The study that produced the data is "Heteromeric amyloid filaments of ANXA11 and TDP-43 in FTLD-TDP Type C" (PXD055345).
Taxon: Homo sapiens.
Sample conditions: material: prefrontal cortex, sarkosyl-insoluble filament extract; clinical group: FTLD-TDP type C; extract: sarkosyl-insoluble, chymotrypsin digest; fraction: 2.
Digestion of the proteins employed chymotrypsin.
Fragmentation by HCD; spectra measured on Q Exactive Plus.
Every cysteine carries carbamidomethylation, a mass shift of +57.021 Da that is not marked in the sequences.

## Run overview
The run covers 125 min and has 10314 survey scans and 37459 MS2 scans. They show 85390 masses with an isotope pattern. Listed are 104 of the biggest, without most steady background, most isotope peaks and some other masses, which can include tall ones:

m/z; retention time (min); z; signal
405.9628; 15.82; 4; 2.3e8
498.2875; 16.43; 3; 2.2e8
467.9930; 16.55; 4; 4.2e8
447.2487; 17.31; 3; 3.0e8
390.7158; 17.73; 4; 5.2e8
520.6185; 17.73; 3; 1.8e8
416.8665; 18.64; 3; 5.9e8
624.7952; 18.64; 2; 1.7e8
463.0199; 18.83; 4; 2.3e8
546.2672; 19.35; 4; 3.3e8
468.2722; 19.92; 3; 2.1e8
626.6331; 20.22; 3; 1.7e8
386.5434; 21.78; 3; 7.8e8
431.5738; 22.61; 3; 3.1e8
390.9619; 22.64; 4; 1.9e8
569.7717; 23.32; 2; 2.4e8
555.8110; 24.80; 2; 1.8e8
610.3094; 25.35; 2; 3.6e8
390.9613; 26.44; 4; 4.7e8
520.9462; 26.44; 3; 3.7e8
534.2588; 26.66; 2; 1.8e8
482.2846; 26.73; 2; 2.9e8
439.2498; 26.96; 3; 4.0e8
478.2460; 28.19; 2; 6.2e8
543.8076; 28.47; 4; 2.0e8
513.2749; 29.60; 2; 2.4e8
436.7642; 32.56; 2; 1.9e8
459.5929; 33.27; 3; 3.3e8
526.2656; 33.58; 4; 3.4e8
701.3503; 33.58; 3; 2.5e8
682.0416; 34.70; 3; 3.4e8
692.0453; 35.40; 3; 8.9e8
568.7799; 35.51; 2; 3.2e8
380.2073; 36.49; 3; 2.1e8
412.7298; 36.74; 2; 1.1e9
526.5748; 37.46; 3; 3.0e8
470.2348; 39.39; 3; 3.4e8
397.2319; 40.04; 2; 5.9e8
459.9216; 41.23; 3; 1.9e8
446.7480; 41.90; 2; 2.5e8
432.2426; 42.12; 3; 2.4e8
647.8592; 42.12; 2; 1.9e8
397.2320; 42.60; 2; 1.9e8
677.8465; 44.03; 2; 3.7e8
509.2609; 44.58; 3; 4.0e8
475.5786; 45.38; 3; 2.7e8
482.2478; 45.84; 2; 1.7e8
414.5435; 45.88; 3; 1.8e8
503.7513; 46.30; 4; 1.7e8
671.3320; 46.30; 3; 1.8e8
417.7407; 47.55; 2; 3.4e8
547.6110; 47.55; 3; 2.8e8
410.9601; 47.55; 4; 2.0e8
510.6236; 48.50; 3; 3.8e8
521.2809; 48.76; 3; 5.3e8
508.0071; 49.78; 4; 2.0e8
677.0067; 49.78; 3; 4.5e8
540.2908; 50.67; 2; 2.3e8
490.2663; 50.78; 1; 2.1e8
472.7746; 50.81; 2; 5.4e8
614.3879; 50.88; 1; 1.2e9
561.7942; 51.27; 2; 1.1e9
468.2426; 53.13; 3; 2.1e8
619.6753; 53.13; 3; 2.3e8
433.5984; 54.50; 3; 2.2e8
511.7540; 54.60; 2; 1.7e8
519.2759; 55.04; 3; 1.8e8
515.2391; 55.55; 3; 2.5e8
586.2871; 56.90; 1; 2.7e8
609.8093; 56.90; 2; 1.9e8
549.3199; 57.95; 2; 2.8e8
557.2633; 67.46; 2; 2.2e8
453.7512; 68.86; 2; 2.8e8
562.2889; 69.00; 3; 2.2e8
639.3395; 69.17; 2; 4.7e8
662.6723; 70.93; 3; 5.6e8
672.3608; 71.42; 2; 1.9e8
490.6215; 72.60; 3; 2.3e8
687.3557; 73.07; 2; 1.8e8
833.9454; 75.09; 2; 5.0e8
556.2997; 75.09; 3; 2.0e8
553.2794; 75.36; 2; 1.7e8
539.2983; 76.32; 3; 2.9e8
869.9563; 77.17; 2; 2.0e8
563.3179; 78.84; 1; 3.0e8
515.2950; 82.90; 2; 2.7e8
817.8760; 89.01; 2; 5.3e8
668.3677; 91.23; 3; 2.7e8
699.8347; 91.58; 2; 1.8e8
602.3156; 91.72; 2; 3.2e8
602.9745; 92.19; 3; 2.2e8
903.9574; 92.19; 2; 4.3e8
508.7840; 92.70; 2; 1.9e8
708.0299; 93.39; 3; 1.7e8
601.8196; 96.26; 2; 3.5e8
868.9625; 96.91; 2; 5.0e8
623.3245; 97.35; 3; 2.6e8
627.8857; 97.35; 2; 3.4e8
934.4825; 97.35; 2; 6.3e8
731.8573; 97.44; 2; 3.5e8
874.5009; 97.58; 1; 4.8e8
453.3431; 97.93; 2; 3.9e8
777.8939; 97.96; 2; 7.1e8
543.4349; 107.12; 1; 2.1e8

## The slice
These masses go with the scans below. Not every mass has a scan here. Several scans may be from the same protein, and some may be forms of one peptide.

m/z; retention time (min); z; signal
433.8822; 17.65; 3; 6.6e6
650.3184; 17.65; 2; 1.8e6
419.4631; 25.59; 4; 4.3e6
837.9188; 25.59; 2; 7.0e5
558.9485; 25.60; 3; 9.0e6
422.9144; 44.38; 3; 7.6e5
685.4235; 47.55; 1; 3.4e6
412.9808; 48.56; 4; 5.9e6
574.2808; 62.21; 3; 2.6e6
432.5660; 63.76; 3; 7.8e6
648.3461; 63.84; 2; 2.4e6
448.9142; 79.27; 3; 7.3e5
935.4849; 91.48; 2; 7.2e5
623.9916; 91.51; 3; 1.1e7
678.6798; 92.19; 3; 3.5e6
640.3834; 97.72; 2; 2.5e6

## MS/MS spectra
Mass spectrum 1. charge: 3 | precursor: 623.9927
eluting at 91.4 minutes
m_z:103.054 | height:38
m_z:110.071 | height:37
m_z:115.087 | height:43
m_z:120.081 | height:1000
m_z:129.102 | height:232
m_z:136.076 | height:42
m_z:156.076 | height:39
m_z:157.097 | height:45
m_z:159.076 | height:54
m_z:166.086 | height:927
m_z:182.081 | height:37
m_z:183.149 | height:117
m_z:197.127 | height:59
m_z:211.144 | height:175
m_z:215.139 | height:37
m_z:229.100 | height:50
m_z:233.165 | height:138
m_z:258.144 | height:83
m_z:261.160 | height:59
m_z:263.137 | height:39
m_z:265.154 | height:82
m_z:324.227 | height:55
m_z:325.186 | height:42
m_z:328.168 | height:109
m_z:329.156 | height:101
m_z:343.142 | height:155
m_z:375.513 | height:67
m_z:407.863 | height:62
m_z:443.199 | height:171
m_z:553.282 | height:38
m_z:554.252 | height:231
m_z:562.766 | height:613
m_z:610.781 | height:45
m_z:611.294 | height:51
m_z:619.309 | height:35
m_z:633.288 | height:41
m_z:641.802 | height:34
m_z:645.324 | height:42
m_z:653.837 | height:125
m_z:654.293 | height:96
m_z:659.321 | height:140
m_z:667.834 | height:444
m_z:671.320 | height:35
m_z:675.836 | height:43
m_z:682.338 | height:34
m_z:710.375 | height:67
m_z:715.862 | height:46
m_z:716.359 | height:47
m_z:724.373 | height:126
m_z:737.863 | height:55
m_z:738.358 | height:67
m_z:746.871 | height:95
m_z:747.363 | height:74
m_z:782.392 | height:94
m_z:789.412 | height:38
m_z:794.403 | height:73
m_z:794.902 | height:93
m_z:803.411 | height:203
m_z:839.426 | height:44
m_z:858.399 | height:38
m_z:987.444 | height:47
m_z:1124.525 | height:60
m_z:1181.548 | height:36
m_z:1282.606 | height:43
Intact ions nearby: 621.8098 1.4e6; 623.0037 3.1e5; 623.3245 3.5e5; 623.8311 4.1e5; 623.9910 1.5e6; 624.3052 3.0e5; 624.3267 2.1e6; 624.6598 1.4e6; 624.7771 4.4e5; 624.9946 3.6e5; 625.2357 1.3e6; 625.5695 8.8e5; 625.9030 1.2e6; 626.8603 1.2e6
Ion assignments: y1 +F = 166.09, y2 +V = 265.15, b3 +RGD = 329.16, b4 +N = 443.20, b6 +PN = 654.29, b7 +K = 782.39, b10 +PMN = 1124.53, b10^2 = 562.77, b11^2 +P = 611.29, b12^2 +L = 667.83, b13^2 +I = 724.37, b15^2 +TG = 803.41, b3-18^2 = 156.08, b10-17^2 = 554.25, b12-17^2 = 659.32, b13-17^2 = 715.86, b15-18^2 = 794.40, b15-17^2 = 794.90, internal GV-28 = 129.10, internal GV = 157.10, internal TG = 159.08, internal PL-28 = 183.15, internal IT-18 = 197.13, internal PL = 211.14, internal IT = 215.14, internal PM = 229.10, internal TGV = 258.14, internal PLI = 324.23, internal NPL = 325.19, internal PMN = 343.14, internal PMNPL = 553.28, imm. F = 120.08, b13-17^2 M+1 = 716.36
Ranked matches: {"RGDNPNKPMNPLITGVF": "99%"}
From: Tricarboxylate transport protein, mitochondrial (SLC25A1, P53007)

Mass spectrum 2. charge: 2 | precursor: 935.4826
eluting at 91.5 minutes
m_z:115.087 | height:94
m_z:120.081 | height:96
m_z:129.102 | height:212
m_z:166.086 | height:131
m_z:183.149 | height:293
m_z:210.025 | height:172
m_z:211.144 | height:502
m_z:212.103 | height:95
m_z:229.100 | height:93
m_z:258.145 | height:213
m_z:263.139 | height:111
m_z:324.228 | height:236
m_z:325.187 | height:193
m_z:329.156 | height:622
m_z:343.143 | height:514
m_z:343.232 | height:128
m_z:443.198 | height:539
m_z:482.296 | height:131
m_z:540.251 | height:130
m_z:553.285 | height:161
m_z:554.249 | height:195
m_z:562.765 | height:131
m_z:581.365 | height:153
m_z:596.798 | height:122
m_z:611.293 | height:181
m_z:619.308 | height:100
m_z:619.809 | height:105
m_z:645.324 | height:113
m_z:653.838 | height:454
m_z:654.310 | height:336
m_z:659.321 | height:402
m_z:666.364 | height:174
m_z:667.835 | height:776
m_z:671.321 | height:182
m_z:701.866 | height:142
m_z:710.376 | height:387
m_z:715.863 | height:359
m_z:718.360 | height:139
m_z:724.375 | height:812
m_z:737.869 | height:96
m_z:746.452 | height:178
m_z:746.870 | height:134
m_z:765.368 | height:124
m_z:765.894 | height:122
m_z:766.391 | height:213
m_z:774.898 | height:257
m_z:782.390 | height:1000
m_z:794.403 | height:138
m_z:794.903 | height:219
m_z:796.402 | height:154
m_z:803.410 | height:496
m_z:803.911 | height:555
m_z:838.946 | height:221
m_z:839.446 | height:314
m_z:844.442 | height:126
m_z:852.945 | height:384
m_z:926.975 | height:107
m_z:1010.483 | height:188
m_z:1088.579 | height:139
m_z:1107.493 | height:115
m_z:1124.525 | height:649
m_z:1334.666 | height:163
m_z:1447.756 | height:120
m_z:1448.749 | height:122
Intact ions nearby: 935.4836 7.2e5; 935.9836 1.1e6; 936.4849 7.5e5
The same neutral mass as scan 1, at another charge and at about the same time. The peaks in common include that scan's b7, b10, b10^2, b11^2, b12^2, b13^2, b15^2 and y1.
Ion assignments: y1 +F = 166.09, y10 = 1088.58, b3 +RGD = 329.16, b4 +N = 443.20, b5 +P = 540.25, b7 +NK = 782.39, b9 +PM = 1010.48, b10 +N = 1124.53, b10^2 = 562.77, b11^2 +P = 611.29, b12 +L = 1334.67, b12^2 = 667.84, b13 +I = 1447.76, b13^2 = 724.38, b14^2 +T = 774.90, b15^2 +G = 803.41, b16^2 +V = 852.95, b7-17 = 765.37, b10-17 = 1107.49, b10-17^2 = 554.25, b12-17^2 = 659.32, b13-17^2 = 715.86, b14-18^2 = 765.89, b14-17^2 = 766.39, b15-18^2 = 794.40, b15-17^2 = 794.90, precursor-17^2 = 926.98, internal PL-28 = 183.15, internal PL = 211.14, internal NP = 212.10, internal PM = 229.10, internal TGV = 258.15, internal PLI = 324.23, internal NPL = 325.19, internal PMN = 343.14, internal PLITG = 482.30, internal PLITGV = 581.37, internal PMNPLI = 666.36, imm. F = 120.08, b15^2 M+1 = 803.91, b13 M+1 = 1448.75
Ranked matches: {"RGDNPNKPMNPLITGVF": "99%"}
From: Tricarboxylate transport protein, mitochondrial (SLC25A1, P53007)

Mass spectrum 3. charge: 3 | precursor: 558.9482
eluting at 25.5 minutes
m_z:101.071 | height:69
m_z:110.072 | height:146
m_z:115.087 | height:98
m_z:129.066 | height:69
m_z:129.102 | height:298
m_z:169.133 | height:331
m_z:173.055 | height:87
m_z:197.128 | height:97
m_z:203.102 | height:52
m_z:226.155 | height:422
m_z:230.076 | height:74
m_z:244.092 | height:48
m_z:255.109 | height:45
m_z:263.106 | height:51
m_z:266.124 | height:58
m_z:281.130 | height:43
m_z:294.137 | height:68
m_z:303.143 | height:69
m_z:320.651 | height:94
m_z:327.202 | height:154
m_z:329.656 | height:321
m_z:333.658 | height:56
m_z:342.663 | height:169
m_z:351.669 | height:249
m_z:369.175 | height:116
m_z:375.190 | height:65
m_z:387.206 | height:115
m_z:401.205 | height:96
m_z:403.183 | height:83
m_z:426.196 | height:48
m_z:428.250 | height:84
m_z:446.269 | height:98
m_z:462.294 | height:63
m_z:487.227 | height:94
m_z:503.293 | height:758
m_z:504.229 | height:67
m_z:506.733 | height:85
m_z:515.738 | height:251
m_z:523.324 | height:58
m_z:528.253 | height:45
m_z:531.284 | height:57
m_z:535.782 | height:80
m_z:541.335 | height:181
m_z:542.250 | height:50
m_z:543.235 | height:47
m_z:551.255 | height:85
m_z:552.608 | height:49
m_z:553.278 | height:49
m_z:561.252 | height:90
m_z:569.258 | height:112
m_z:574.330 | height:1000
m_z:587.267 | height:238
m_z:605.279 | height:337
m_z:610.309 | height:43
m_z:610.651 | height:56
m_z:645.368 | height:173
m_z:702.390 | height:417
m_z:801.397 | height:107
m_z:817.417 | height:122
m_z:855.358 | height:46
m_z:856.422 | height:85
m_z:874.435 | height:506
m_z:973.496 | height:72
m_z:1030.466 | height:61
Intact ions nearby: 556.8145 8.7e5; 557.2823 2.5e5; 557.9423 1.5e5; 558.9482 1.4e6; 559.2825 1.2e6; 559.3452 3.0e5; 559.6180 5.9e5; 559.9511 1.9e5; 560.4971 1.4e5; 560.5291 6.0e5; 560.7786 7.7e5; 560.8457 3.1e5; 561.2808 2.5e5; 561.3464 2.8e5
Ion assignments: y4 = 446.27, y5 +G = 503.29, y6 +A = 574.33, y7 +A = 645.37, y8 +G = 702.39, y9 +D = 817.42, y10 +G = 874.44, y11 +V = 973.50, y12^2 +P = 535.78, b2 +GA = 129.07, b3 +H = 266.12, b4 +H = 403.18, b5 +T = 504.23, b6 +T = 605.28, b6^2 = 303.14, b7^2 +P = 351.67, b8 +V = 801.40, b8^2 = 401.21, b10^2 +GD = 487.23, b11 +G = 1030.47, b11^2 = 515.74, b12^2 +A = 551.26, y10-18 = 856.42, b6-18 = 587.27, b6-18^2 = 294.14, b7-18^2 = 342.66, b11-18^2 = 506.73, b12-18^2 = 542.25, a2 = 101.07, a4 = 375.19, precursor-17^3 = 553.28, internal PV-28 = 169.13, internal GD = 173.06, internal PV = 197.13, internal TT = 203.10, internal GDG = 230.08, internal DGA = 244.09, internal PVGD = 369.18, internal PVGDG = 426.20, imm. H = 110.07
Ranked matches: {"GAHHTTPVGDGAAGTRGL": "99%"}
From: Transmembrane protein 41B (TMEM41B, Q5BJD5)

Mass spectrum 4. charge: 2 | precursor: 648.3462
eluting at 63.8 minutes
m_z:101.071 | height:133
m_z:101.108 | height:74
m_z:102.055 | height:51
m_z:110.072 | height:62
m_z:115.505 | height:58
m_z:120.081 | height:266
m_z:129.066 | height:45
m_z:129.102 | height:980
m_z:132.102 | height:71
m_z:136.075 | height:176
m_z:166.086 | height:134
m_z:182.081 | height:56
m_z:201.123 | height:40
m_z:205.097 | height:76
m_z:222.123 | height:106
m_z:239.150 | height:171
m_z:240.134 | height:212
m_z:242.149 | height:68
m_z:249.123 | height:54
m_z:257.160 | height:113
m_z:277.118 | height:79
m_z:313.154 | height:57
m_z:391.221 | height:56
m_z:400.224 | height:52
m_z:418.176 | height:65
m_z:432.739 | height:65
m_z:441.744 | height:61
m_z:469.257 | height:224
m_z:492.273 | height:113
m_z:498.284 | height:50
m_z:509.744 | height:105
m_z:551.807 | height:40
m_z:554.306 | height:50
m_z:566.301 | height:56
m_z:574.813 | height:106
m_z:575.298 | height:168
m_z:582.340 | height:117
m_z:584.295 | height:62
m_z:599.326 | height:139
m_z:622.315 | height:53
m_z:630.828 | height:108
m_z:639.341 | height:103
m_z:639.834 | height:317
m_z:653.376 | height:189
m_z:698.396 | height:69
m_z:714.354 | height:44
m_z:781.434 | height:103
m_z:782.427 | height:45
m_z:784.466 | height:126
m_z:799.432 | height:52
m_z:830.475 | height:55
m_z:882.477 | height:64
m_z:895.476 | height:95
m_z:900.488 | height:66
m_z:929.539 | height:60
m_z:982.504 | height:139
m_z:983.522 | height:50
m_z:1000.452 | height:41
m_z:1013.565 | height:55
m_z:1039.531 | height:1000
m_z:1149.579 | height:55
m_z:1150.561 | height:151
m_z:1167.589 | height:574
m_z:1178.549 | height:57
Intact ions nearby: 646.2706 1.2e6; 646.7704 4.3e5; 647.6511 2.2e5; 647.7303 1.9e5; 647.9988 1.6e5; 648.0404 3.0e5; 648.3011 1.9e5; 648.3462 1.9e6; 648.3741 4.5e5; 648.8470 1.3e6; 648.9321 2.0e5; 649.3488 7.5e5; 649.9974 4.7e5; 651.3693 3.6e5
Ion assignments: y1 +F = 166.09, y2 +F = 313.15, y3 +R = 469.26, y4 +I = 582.34, y5 +A = 653.38, y6 +Q = 781.43, y6^2 = 391.22, y7 +N = 895.48, y8 +S = 982.50, y9 +G = 1039.53, y10 +Q = 1167.59, y10^2 = 584.30, b2 +KQ = 257.16, b7 = 714.35, b9^2 +IR = 492.27, y10-18 = 1149.58, y10-17 = 1150.56, y10-18^2 = 575.30, b2-18 = 239.15, b2-17 = 240.13, a1 = 101.11, precursor-18^2 = 639.34, precursor-17^2 = 639.83, imm. Q = 101.07, imm. F = 120.08
Ranked matches: {"KQGSNQAIRFF": "99%"}
From: Tricarboxylate transport protein, mitochondrial (SLC25A1, P53007)

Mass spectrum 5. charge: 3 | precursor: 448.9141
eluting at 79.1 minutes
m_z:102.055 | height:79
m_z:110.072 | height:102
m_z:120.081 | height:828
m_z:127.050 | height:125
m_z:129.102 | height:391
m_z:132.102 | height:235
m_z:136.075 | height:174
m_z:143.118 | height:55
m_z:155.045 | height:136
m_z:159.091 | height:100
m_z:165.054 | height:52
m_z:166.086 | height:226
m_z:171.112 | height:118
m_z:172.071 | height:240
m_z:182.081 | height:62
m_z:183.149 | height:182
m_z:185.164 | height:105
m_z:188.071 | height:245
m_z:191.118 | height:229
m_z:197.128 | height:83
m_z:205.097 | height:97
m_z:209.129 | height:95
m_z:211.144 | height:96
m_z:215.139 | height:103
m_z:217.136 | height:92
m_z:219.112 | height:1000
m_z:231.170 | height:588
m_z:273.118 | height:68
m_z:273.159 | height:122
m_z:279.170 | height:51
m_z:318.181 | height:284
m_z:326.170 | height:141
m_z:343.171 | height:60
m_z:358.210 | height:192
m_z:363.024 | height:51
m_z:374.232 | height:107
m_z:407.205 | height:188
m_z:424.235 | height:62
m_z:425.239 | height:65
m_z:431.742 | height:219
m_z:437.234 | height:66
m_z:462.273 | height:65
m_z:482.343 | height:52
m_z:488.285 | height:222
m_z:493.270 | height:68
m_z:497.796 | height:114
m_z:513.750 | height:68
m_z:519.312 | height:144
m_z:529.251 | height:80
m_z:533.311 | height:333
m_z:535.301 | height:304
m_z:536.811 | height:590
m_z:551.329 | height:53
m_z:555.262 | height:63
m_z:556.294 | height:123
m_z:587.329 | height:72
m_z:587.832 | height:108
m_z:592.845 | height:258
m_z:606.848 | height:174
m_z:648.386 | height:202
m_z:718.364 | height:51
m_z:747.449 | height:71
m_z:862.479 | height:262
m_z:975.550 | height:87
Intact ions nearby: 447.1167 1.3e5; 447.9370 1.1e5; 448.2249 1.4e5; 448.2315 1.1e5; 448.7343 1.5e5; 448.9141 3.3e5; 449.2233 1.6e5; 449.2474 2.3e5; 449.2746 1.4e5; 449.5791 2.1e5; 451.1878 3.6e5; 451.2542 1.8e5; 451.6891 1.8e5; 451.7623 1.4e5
Ion assignments: y3 +TRM = 407.21, y4 +K = 535.30, y5 +I = 648.39, y6 +V = 747.45, y6^2 = 374.23, y7 +D = 862.48, y7^2 = 431.74, y8^2 +L = 488.29, y9^2 +P = 536.81, y9^3 = 358.21, y10^2 +T = 587.33, b2 +GN = 172.07, b3 +T = 273.12, b2-17 = 155.05, internal PLD = 326.17, internal PLDV = 425.24
Ranked matches: {"GNTPLDVIKTRM": "99%"}
From: Tricarboxylate transport protein, mitochondrial (SLC25A1, P53007)

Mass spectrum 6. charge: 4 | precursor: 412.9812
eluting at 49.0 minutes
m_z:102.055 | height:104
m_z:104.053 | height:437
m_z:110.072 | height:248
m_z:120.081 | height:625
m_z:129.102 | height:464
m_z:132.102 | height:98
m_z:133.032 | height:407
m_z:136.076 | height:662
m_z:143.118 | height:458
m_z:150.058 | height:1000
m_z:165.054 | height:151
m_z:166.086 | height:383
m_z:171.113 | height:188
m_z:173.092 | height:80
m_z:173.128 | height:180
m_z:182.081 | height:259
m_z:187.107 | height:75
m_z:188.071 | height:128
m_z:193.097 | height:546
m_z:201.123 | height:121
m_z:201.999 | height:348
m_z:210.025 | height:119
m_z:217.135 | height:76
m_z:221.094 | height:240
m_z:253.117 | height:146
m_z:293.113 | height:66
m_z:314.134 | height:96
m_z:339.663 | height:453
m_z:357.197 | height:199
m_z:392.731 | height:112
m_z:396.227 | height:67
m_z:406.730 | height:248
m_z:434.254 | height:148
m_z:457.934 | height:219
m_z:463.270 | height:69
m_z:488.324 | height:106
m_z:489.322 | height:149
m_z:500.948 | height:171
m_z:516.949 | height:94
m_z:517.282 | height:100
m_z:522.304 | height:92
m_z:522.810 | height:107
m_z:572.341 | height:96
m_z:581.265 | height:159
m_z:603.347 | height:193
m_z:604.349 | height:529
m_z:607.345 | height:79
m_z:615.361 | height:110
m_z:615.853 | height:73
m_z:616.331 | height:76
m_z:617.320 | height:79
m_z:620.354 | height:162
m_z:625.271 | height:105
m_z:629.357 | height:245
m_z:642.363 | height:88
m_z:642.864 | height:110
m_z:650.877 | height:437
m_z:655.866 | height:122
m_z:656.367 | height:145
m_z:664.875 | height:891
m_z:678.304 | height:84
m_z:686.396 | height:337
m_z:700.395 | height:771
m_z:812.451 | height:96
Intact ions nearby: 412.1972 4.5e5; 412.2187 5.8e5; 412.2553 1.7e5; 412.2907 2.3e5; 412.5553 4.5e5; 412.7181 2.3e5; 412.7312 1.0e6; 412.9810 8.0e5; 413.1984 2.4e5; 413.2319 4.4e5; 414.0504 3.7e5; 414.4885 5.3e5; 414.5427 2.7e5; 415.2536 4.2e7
Ion assignments: y1 +Y = 182.08, b2 +TV = 201.12, b6 = 616.33, b8 +PV = 812.45, a2 = 173.13, imm. Y = 136.08
Ranked matches: {"TVSQSLPVLSTLQLY": "80%"}
From: Serine/threonine-protein kinase SMG1 (SMG1, Q96Q15), if the peptide is right

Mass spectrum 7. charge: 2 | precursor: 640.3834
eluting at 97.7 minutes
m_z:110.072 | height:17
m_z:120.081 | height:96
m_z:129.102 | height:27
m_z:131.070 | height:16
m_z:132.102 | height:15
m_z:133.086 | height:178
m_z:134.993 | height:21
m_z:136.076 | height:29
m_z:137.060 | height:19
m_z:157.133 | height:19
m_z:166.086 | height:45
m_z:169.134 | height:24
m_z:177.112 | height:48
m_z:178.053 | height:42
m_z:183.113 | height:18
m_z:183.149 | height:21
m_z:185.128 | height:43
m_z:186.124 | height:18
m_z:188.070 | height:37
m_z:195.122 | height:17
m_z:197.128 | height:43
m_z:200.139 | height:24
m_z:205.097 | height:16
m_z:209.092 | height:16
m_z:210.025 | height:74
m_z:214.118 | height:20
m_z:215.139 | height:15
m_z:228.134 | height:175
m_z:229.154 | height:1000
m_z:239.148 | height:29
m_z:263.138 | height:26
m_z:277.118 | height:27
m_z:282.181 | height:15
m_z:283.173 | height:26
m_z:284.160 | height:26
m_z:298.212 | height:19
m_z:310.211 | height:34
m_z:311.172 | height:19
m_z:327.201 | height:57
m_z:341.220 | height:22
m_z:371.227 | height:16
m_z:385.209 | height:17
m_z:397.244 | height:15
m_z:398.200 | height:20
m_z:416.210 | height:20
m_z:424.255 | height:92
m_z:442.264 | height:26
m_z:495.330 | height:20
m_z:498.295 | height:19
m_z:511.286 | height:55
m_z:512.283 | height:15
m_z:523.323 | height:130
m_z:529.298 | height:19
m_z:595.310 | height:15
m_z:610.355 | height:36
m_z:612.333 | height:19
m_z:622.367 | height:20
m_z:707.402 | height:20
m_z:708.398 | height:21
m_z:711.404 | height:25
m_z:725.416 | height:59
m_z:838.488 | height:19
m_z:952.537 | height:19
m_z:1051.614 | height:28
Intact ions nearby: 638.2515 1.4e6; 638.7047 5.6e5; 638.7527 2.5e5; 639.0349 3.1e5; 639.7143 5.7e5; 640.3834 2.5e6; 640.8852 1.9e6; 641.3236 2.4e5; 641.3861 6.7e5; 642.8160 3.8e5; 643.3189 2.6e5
Ion assignments: y1 +L = 132.10, y2 +P = 229.15, b2 +IN = 228.13, b3 +I = 341.22, b4 +T = 442.26, b5 +S = 529.30, b7 +PV = 725.42, b9 +IN = 952.54, b10 +V = 1051.61, y3-18 = 310.21, b4-18 = 424.26, b5-18 = 511.29, b7-18 = 707.40, b7-17 = 708.40, a2 = 200.14, internal PV-28 = 169.13, internal NV-28 = 186.12, internal PV = 197.13, internal NV = 214.12, internal IT = 215.14, internal SPV = 284.16, internal NVP = 311.17, internal VIN = 327.20, internal TSPV = 385.21, internal SPVI = 397.24, internal NITS = 416.21, internal PVINV = 523.32
Ranked matches: {"INITSPVINVPL": "99%"}
From: Transmembrane protein 41B (TMEM41B, Q5BJD5)

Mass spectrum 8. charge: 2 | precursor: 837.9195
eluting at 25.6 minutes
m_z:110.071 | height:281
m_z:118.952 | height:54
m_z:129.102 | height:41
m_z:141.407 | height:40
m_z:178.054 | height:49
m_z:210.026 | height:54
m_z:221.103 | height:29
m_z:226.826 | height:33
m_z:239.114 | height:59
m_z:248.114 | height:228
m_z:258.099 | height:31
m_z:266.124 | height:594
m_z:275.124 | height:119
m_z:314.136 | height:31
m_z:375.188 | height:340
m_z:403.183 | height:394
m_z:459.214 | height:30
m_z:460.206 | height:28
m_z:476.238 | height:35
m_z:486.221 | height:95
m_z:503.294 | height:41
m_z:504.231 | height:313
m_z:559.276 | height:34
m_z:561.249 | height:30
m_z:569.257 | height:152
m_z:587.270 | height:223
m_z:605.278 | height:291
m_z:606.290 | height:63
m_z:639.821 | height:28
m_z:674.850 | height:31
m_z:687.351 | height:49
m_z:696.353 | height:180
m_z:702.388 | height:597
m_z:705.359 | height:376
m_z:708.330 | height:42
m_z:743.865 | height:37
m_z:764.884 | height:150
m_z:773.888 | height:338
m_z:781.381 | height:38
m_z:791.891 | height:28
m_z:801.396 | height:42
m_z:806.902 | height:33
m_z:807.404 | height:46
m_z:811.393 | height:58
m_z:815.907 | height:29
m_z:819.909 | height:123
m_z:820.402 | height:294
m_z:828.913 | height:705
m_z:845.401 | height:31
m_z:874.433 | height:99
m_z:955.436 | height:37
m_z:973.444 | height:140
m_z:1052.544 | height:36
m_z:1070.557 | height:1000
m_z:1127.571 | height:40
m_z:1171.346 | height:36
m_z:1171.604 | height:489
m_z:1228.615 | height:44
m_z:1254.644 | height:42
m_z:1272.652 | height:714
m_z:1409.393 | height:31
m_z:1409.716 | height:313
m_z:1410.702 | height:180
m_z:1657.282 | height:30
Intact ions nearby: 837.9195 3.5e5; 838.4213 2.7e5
The same neutral mass as scan 3, in a different charge state and at about the same time. Recurring here: that scan's b3, b4, b5, b6, b8, y5, y8 and y10.
Ion assignments: y5 = 503.29, y8 +GAA = 702.39, y10 +GD = 874.43, y12 +PV = 1070.56, y13 +T = 1171.60, y14 +T = 1272.65, y15 +H = 1409.72, y15^2 = 705.36, y16^2 +H = 773.89, b3 +GAH = 266.12, b4 +H = 403.18, b5 +T = 504.23, b6 +T = 605.28, b8 +PV = 801.40, b10 +GD = 973.44, b16^2 = 743.87, y12-18 = 1052.54, y14-18 = 1254.64, y15-18^2 = 696.35, y16-18^2 = 764.88, b3-18 = 248.11, b5-18 = 486.22, b6-18 = 587.27, b10-18 = 955.44, a4 = 375.19, a5 = 476.24, precursor-18^2 = 828.91, internal HT-18 = 221.10, internal HT = 239.11, internal HH = 275.12, imm. H = 110.07
Ranked matches: {"GAHHTTPVGDGAAGTRGL": "99%"}
From: Transmembrane protein 41B (TMEM41B, Q5BJD5)

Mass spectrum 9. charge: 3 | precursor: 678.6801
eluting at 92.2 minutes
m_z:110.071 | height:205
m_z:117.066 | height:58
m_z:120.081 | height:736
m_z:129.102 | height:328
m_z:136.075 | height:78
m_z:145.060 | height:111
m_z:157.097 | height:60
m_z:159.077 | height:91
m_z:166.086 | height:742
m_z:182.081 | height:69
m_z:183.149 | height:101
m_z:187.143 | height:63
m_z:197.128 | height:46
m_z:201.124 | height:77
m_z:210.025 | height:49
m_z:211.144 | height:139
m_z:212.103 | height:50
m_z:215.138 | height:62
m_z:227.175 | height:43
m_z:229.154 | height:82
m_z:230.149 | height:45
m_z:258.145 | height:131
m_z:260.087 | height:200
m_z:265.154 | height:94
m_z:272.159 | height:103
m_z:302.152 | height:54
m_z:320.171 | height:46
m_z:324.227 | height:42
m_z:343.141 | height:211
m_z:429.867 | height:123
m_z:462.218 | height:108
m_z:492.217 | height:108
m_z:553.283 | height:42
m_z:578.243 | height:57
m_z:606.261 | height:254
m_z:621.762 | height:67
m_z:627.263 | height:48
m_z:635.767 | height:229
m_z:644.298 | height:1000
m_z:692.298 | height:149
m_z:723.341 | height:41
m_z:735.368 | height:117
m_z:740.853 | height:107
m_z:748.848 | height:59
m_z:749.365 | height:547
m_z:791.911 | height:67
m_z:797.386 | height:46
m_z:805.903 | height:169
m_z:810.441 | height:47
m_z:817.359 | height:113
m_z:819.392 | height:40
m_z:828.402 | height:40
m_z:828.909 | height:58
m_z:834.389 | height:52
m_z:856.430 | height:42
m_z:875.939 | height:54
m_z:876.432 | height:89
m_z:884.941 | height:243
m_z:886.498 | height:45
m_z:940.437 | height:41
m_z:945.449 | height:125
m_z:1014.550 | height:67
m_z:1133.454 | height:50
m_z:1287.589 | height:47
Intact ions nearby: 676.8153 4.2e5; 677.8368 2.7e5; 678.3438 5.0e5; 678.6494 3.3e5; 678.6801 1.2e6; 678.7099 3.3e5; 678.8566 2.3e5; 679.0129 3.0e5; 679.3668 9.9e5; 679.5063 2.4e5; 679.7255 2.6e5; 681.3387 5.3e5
Ion assignments: y1 +F = 166.09, y2 +V = 265.15, b2 +YR = 320.17, b4 +GD = 492.22, b5 +N = 606.26, b7 +PN = 817.36, b8 +K = 945.45, b11 +PMN = 1287.59, b11^2 = 644.30, b13^2 +PL = 749.37, b14^2 +I = 805.90, b15^2 +T = 856.43, b16^2 +G = 884.94, b13-17^2 = 740.85, b14-17^2 = 797.39, b16-18^2 = 875.94, b16-17^2 = 876.43, internal GV-28 = 129.10, internal GV = 157.10, internal TG = 159.08, internal PL-28 = 183.15, internal IT-28 = 187.14, internal IT-18 = 197.13, internal PL = 211.14, internal NP = 212.10, internal IT = 215.14, internal LI = 227.18, internal TGV = 258.15, internal ITG = 272.16, internal PLI = 324.23, internal PMN = 343.14, imm. F = 120.08, imm. Y = 136.08
Ranked matches: {"YRGDNPNKPMNPLITGVF picked at isotope +1": "99%"}
From: Tricarboxylate transport protein, mitochondrial (SLC25A1, P53007)

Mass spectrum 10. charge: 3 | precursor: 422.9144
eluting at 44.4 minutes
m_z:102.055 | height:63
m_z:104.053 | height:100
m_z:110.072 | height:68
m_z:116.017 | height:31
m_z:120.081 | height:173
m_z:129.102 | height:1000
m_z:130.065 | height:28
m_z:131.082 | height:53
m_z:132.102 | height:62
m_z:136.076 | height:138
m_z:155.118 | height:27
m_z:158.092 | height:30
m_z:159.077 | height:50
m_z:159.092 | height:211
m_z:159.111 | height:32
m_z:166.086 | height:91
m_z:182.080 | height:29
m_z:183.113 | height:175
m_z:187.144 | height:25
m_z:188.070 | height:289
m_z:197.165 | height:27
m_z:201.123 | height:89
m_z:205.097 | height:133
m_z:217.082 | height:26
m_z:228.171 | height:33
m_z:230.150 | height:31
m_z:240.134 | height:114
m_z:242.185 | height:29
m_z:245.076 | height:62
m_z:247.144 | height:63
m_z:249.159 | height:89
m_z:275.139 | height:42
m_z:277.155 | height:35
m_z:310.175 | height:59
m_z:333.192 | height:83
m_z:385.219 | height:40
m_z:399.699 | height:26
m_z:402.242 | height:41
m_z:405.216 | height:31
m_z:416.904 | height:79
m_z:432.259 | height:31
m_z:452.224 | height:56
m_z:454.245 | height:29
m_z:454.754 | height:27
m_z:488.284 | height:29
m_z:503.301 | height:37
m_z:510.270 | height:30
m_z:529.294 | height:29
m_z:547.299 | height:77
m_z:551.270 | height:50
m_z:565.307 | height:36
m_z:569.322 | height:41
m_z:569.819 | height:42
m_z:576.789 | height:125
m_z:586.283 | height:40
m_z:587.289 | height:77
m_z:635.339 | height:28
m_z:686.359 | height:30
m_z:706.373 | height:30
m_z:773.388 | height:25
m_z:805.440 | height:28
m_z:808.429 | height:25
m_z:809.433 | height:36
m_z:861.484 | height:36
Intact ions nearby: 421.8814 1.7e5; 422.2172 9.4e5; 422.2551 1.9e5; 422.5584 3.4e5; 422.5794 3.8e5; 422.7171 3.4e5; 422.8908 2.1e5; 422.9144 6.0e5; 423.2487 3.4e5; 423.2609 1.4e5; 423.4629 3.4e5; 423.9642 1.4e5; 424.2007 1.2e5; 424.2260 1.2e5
Ion assignments: y1 +W = 205.10, y2 +K = 333.19, y3 +V = 432.26, y4 +A = 503.30, y7 +TEK = 861.48, y9^2 +YL = 569.32, b5 = 635.34, b2-17 = 275.14, b4-18 = 488.28, precursor-17^3 = 416.90, imm. E = 102.06, imm. Y = 136.08, imm. W = 159.09, y9^2 M+1 = 569.82
Ranked matches: {"KYLTEKAVKW picked at isotope +1": "99%"}
From: Transmembrane protein 41B (TMEM41B, Q5BJD5)

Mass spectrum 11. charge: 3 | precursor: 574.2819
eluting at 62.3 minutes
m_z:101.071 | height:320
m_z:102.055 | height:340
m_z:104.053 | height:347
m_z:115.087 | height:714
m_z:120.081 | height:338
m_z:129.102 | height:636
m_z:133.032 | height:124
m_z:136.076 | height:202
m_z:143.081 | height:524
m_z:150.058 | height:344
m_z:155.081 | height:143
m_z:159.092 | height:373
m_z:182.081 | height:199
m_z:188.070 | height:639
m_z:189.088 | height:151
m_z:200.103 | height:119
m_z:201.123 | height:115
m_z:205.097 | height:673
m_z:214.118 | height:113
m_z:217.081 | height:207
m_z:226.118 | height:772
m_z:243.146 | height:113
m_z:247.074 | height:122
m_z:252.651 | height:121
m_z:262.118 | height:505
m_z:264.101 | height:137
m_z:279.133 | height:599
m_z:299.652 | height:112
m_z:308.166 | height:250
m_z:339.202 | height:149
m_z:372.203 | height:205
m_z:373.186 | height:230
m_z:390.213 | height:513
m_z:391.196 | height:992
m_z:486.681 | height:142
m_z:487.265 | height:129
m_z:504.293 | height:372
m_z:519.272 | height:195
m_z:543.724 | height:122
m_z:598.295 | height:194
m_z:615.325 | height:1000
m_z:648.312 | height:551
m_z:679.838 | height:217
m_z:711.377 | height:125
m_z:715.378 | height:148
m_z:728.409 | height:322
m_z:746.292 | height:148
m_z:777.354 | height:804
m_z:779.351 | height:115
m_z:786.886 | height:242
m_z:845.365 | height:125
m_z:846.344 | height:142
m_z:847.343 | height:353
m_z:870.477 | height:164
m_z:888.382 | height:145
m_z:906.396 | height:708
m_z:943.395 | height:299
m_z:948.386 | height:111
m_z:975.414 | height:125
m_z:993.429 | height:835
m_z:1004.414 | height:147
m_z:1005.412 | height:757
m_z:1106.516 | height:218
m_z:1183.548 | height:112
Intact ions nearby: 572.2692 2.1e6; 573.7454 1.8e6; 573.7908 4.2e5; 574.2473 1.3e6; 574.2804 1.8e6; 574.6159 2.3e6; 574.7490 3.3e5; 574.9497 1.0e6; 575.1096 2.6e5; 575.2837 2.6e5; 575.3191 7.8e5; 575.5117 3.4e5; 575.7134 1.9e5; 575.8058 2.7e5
Ion assignments: y1 +M = 150.06, y2 +N = 264.10, y4 +RV = 519.27, y5 +E = 648.31, y6 +E = 777.35, y7 +E = 906.40, y8 +S = 993.43, y9 +L = 1106.52, b2 +KN = 243.15, b3 +F = 390.21, b4 +P = 487.27, b5 +Q = 615.33, b5^2 = 308.17, b6 +L = 728.41, b11^2 = 679.84, y2-17 = 247.07, y7-18 = 888.38, y8-18 = 975.41, b2-17 = 226.12, b3-18 = 372.20, b3-17 = 373.19, b5-17 = 598.30, b5-17^2 = 299.65, b6-17 = 711.38, internal SE-28 = 189.09, internal LS = 201.12, internal VN = 214.12, internal SE = 217.08, internal NF = 262.12, internal PQL = 339.20, imm. Q = 101.07, imm. E = 102.06, imm. M = 104.05, imm. F = 120.08
Ranked matches: {"KNFPQLSEEERVNM": "99%"}
From: Transmembrane protein 41B (TMEM41B, Q5BJD5)

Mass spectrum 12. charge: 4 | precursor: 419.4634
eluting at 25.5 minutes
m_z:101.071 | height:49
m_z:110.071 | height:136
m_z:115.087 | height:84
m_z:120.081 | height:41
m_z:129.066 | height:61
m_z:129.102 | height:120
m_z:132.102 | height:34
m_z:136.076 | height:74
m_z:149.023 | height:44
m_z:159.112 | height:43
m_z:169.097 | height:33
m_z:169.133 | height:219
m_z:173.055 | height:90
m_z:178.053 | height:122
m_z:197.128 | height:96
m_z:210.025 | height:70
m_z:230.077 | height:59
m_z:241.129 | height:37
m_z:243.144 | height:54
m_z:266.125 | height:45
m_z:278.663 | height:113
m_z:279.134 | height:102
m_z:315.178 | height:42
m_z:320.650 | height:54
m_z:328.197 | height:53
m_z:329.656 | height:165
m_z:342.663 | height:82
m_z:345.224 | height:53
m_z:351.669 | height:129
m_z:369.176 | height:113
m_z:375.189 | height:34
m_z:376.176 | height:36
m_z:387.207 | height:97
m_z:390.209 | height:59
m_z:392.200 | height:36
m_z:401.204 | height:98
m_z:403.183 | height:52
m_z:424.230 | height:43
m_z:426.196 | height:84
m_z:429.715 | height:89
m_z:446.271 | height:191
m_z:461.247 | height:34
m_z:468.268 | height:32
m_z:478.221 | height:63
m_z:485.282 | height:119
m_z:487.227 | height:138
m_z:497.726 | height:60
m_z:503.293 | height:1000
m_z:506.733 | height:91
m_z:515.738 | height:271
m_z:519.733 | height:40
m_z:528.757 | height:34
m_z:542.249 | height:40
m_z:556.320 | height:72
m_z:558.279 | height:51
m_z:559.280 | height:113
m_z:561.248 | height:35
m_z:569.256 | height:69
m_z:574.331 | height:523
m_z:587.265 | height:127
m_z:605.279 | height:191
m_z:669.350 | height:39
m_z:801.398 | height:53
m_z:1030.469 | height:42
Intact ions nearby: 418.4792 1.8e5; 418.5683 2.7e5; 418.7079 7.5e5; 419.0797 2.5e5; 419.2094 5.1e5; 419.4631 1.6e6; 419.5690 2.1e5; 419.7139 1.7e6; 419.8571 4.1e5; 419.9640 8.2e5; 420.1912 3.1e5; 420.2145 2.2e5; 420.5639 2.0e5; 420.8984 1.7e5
Same neutral mass as scan 8, at another charge and at about the same time. Shared peaks include scan 8's b3, b4, b6, b8 and y5.
Ion assignments: y1 +L = 132.10, y3 +RG = 345.22, y4 +T = 446.27, y5 +G = 503.29, y6 +A = 574.33, b2 +GA = 129.07, b3 +H = 266.13, b4 +H = 403.18, b6 +TT = 605.28, b7^2 +P = 351.67, b8 +V = 801.40, b8^2 = 401.20, b9^2 +G = 429.72, b10^2 +D = 487.23, b11 +G = 1030.47, b11^2 = 515.74, y3-17 = 328.20, y5-18 = 485.28, y5-18^2 = 243.14, y6-18 = 556.32, y6-18^2 = 278.66, b6-18 = 587.27, b7-18^2 = 342.66, b8-18^2 = 392.20, b10-18^2 = 478.22, b11-18^2 = 506.73, b12-18^2 = 542.25, a2 = 101.07, a4 = 375.19, internal PV-28 = 169.13, internal GD = 173.06, internal PV = 197.13, internal GDG = 230.08, internal GTR = 315.18, internal PVGD = 369.18, internal PVGDG = 426.20, imm. H = 110.07
Ranked matches: {"GAHHTTPVGDGAAGTRGL": "99%"}
From: Transmembrane protein 41B (TMEM41B, Q5BJD5)

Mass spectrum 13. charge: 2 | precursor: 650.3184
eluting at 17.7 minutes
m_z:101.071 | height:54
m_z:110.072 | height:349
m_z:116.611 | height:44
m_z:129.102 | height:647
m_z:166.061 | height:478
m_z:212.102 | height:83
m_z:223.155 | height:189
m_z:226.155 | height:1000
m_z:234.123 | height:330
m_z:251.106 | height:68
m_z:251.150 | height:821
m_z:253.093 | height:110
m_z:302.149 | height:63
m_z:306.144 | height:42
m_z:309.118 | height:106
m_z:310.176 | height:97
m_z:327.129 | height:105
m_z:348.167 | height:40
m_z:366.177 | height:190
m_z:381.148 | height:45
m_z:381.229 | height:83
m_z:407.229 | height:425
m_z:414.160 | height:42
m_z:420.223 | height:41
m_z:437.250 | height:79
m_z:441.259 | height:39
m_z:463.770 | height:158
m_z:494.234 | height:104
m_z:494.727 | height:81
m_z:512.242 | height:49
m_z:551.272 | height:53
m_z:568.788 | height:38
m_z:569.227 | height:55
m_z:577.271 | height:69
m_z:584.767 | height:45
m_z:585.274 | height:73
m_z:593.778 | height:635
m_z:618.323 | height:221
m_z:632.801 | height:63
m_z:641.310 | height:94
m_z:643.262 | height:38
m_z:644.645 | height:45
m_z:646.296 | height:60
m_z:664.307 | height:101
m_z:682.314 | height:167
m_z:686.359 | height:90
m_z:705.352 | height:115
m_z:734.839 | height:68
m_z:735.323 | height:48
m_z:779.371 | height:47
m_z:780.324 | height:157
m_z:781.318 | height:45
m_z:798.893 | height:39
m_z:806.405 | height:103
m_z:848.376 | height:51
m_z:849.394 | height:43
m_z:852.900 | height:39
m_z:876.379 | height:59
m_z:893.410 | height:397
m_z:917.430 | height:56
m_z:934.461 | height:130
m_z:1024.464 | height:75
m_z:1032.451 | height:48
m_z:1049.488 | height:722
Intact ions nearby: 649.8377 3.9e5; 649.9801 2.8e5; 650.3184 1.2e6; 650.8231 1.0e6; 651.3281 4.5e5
Ion assignments: y2 +KY = 310.18, y3 +P = 407.23, y5 +PN = 618.32, y6 +S = 705.35, y7 +T = 806.41, y8 +Q = 934.46, y9 +D = 1049.49, y10^2 +H = 593.78, b2 +IH = 251.15, b3 +D = 366.18, b4 +Q = 494.23, b6 +TS = 682.31, b7 +P = 779.37, b8 +N = 893.41, y8-17 = 917.43, y10-18^2 = 584.77, b3-18 = 348.17, b5-18 = 577.27, b6-18 = 664.31, b8-17 = 876.38, b10-17^2 = 551.27, a2 = 223.16, precursor-18^2 = 641.31, internal PN = 212.10, internal PK = 226.16, internal HD = 253.09, internal PNPK = 437.25, imm. Q = 101.07, imm. H = 110.07
Ranked matches: {"IHDQTSPNPKY": "99%"}
From: Tricarboxylate transport protein, mitochondrial (SLC25A1, P53007)

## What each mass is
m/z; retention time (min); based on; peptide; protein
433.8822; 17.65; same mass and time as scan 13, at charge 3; IHDQTSPNPKY; SLC25A1
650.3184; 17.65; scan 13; IHDQTSPNPKY; SLC25A1
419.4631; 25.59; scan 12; GAHHTTPVGDGAAGTRGL; TMEM41B
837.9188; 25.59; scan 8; GAHHTTPVGDGAAGTRGL; TMEM41B
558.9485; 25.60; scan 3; GAHHTTPVGDGAAGTRGL; TMEM41B
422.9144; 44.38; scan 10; KYLTEKAVKW picked at isotope +1; TMEM41B
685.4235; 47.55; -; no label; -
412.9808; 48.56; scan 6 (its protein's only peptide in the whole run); TVSQSLPVLSTLQLY (uncertain); SMG1, if the peptide is right (rests on one peptide)
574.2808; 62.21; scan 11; KNFPQLSEEERVNM; TMEM41B
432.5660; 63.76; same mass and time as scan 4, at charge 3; KQGSNQAIRFF; SLC25A1
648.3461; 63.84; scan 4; KQGSNQAIRFF; SLC25A1
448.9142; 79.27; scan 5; GNTPLDVIKTRM; SLC25A1
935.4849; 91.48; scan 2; RGDNPNKPMNPLITGVF; SLC25A1
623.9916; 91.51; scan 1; RGDNPNKPMNPLITGVF; SLC25A1
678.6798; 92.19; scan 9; YRGDNPNKPMNPLITGVF picked at isotope +1; SLC25A1
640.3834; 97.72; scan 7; INITSPVINVPL; TMEM41B

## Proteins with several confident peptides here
- Scans 1, 2, 4, 5, 9 and 13: 5 peptides of Tricarboxylate transport protein, mitochondrial (SLC25A1, P53007). These scans cover residues 151-161, 190-200, 209-226 and 237-248 of its 311 residues.
- Scans 3, 7, 8, 10, 11 and 12: 4 peptides of Transmembrane protein 41B (TMEM41B, Q5BJD5). These scans cover residues 13-30, 73-86, 177-186 and 215-226 of its 291 residues.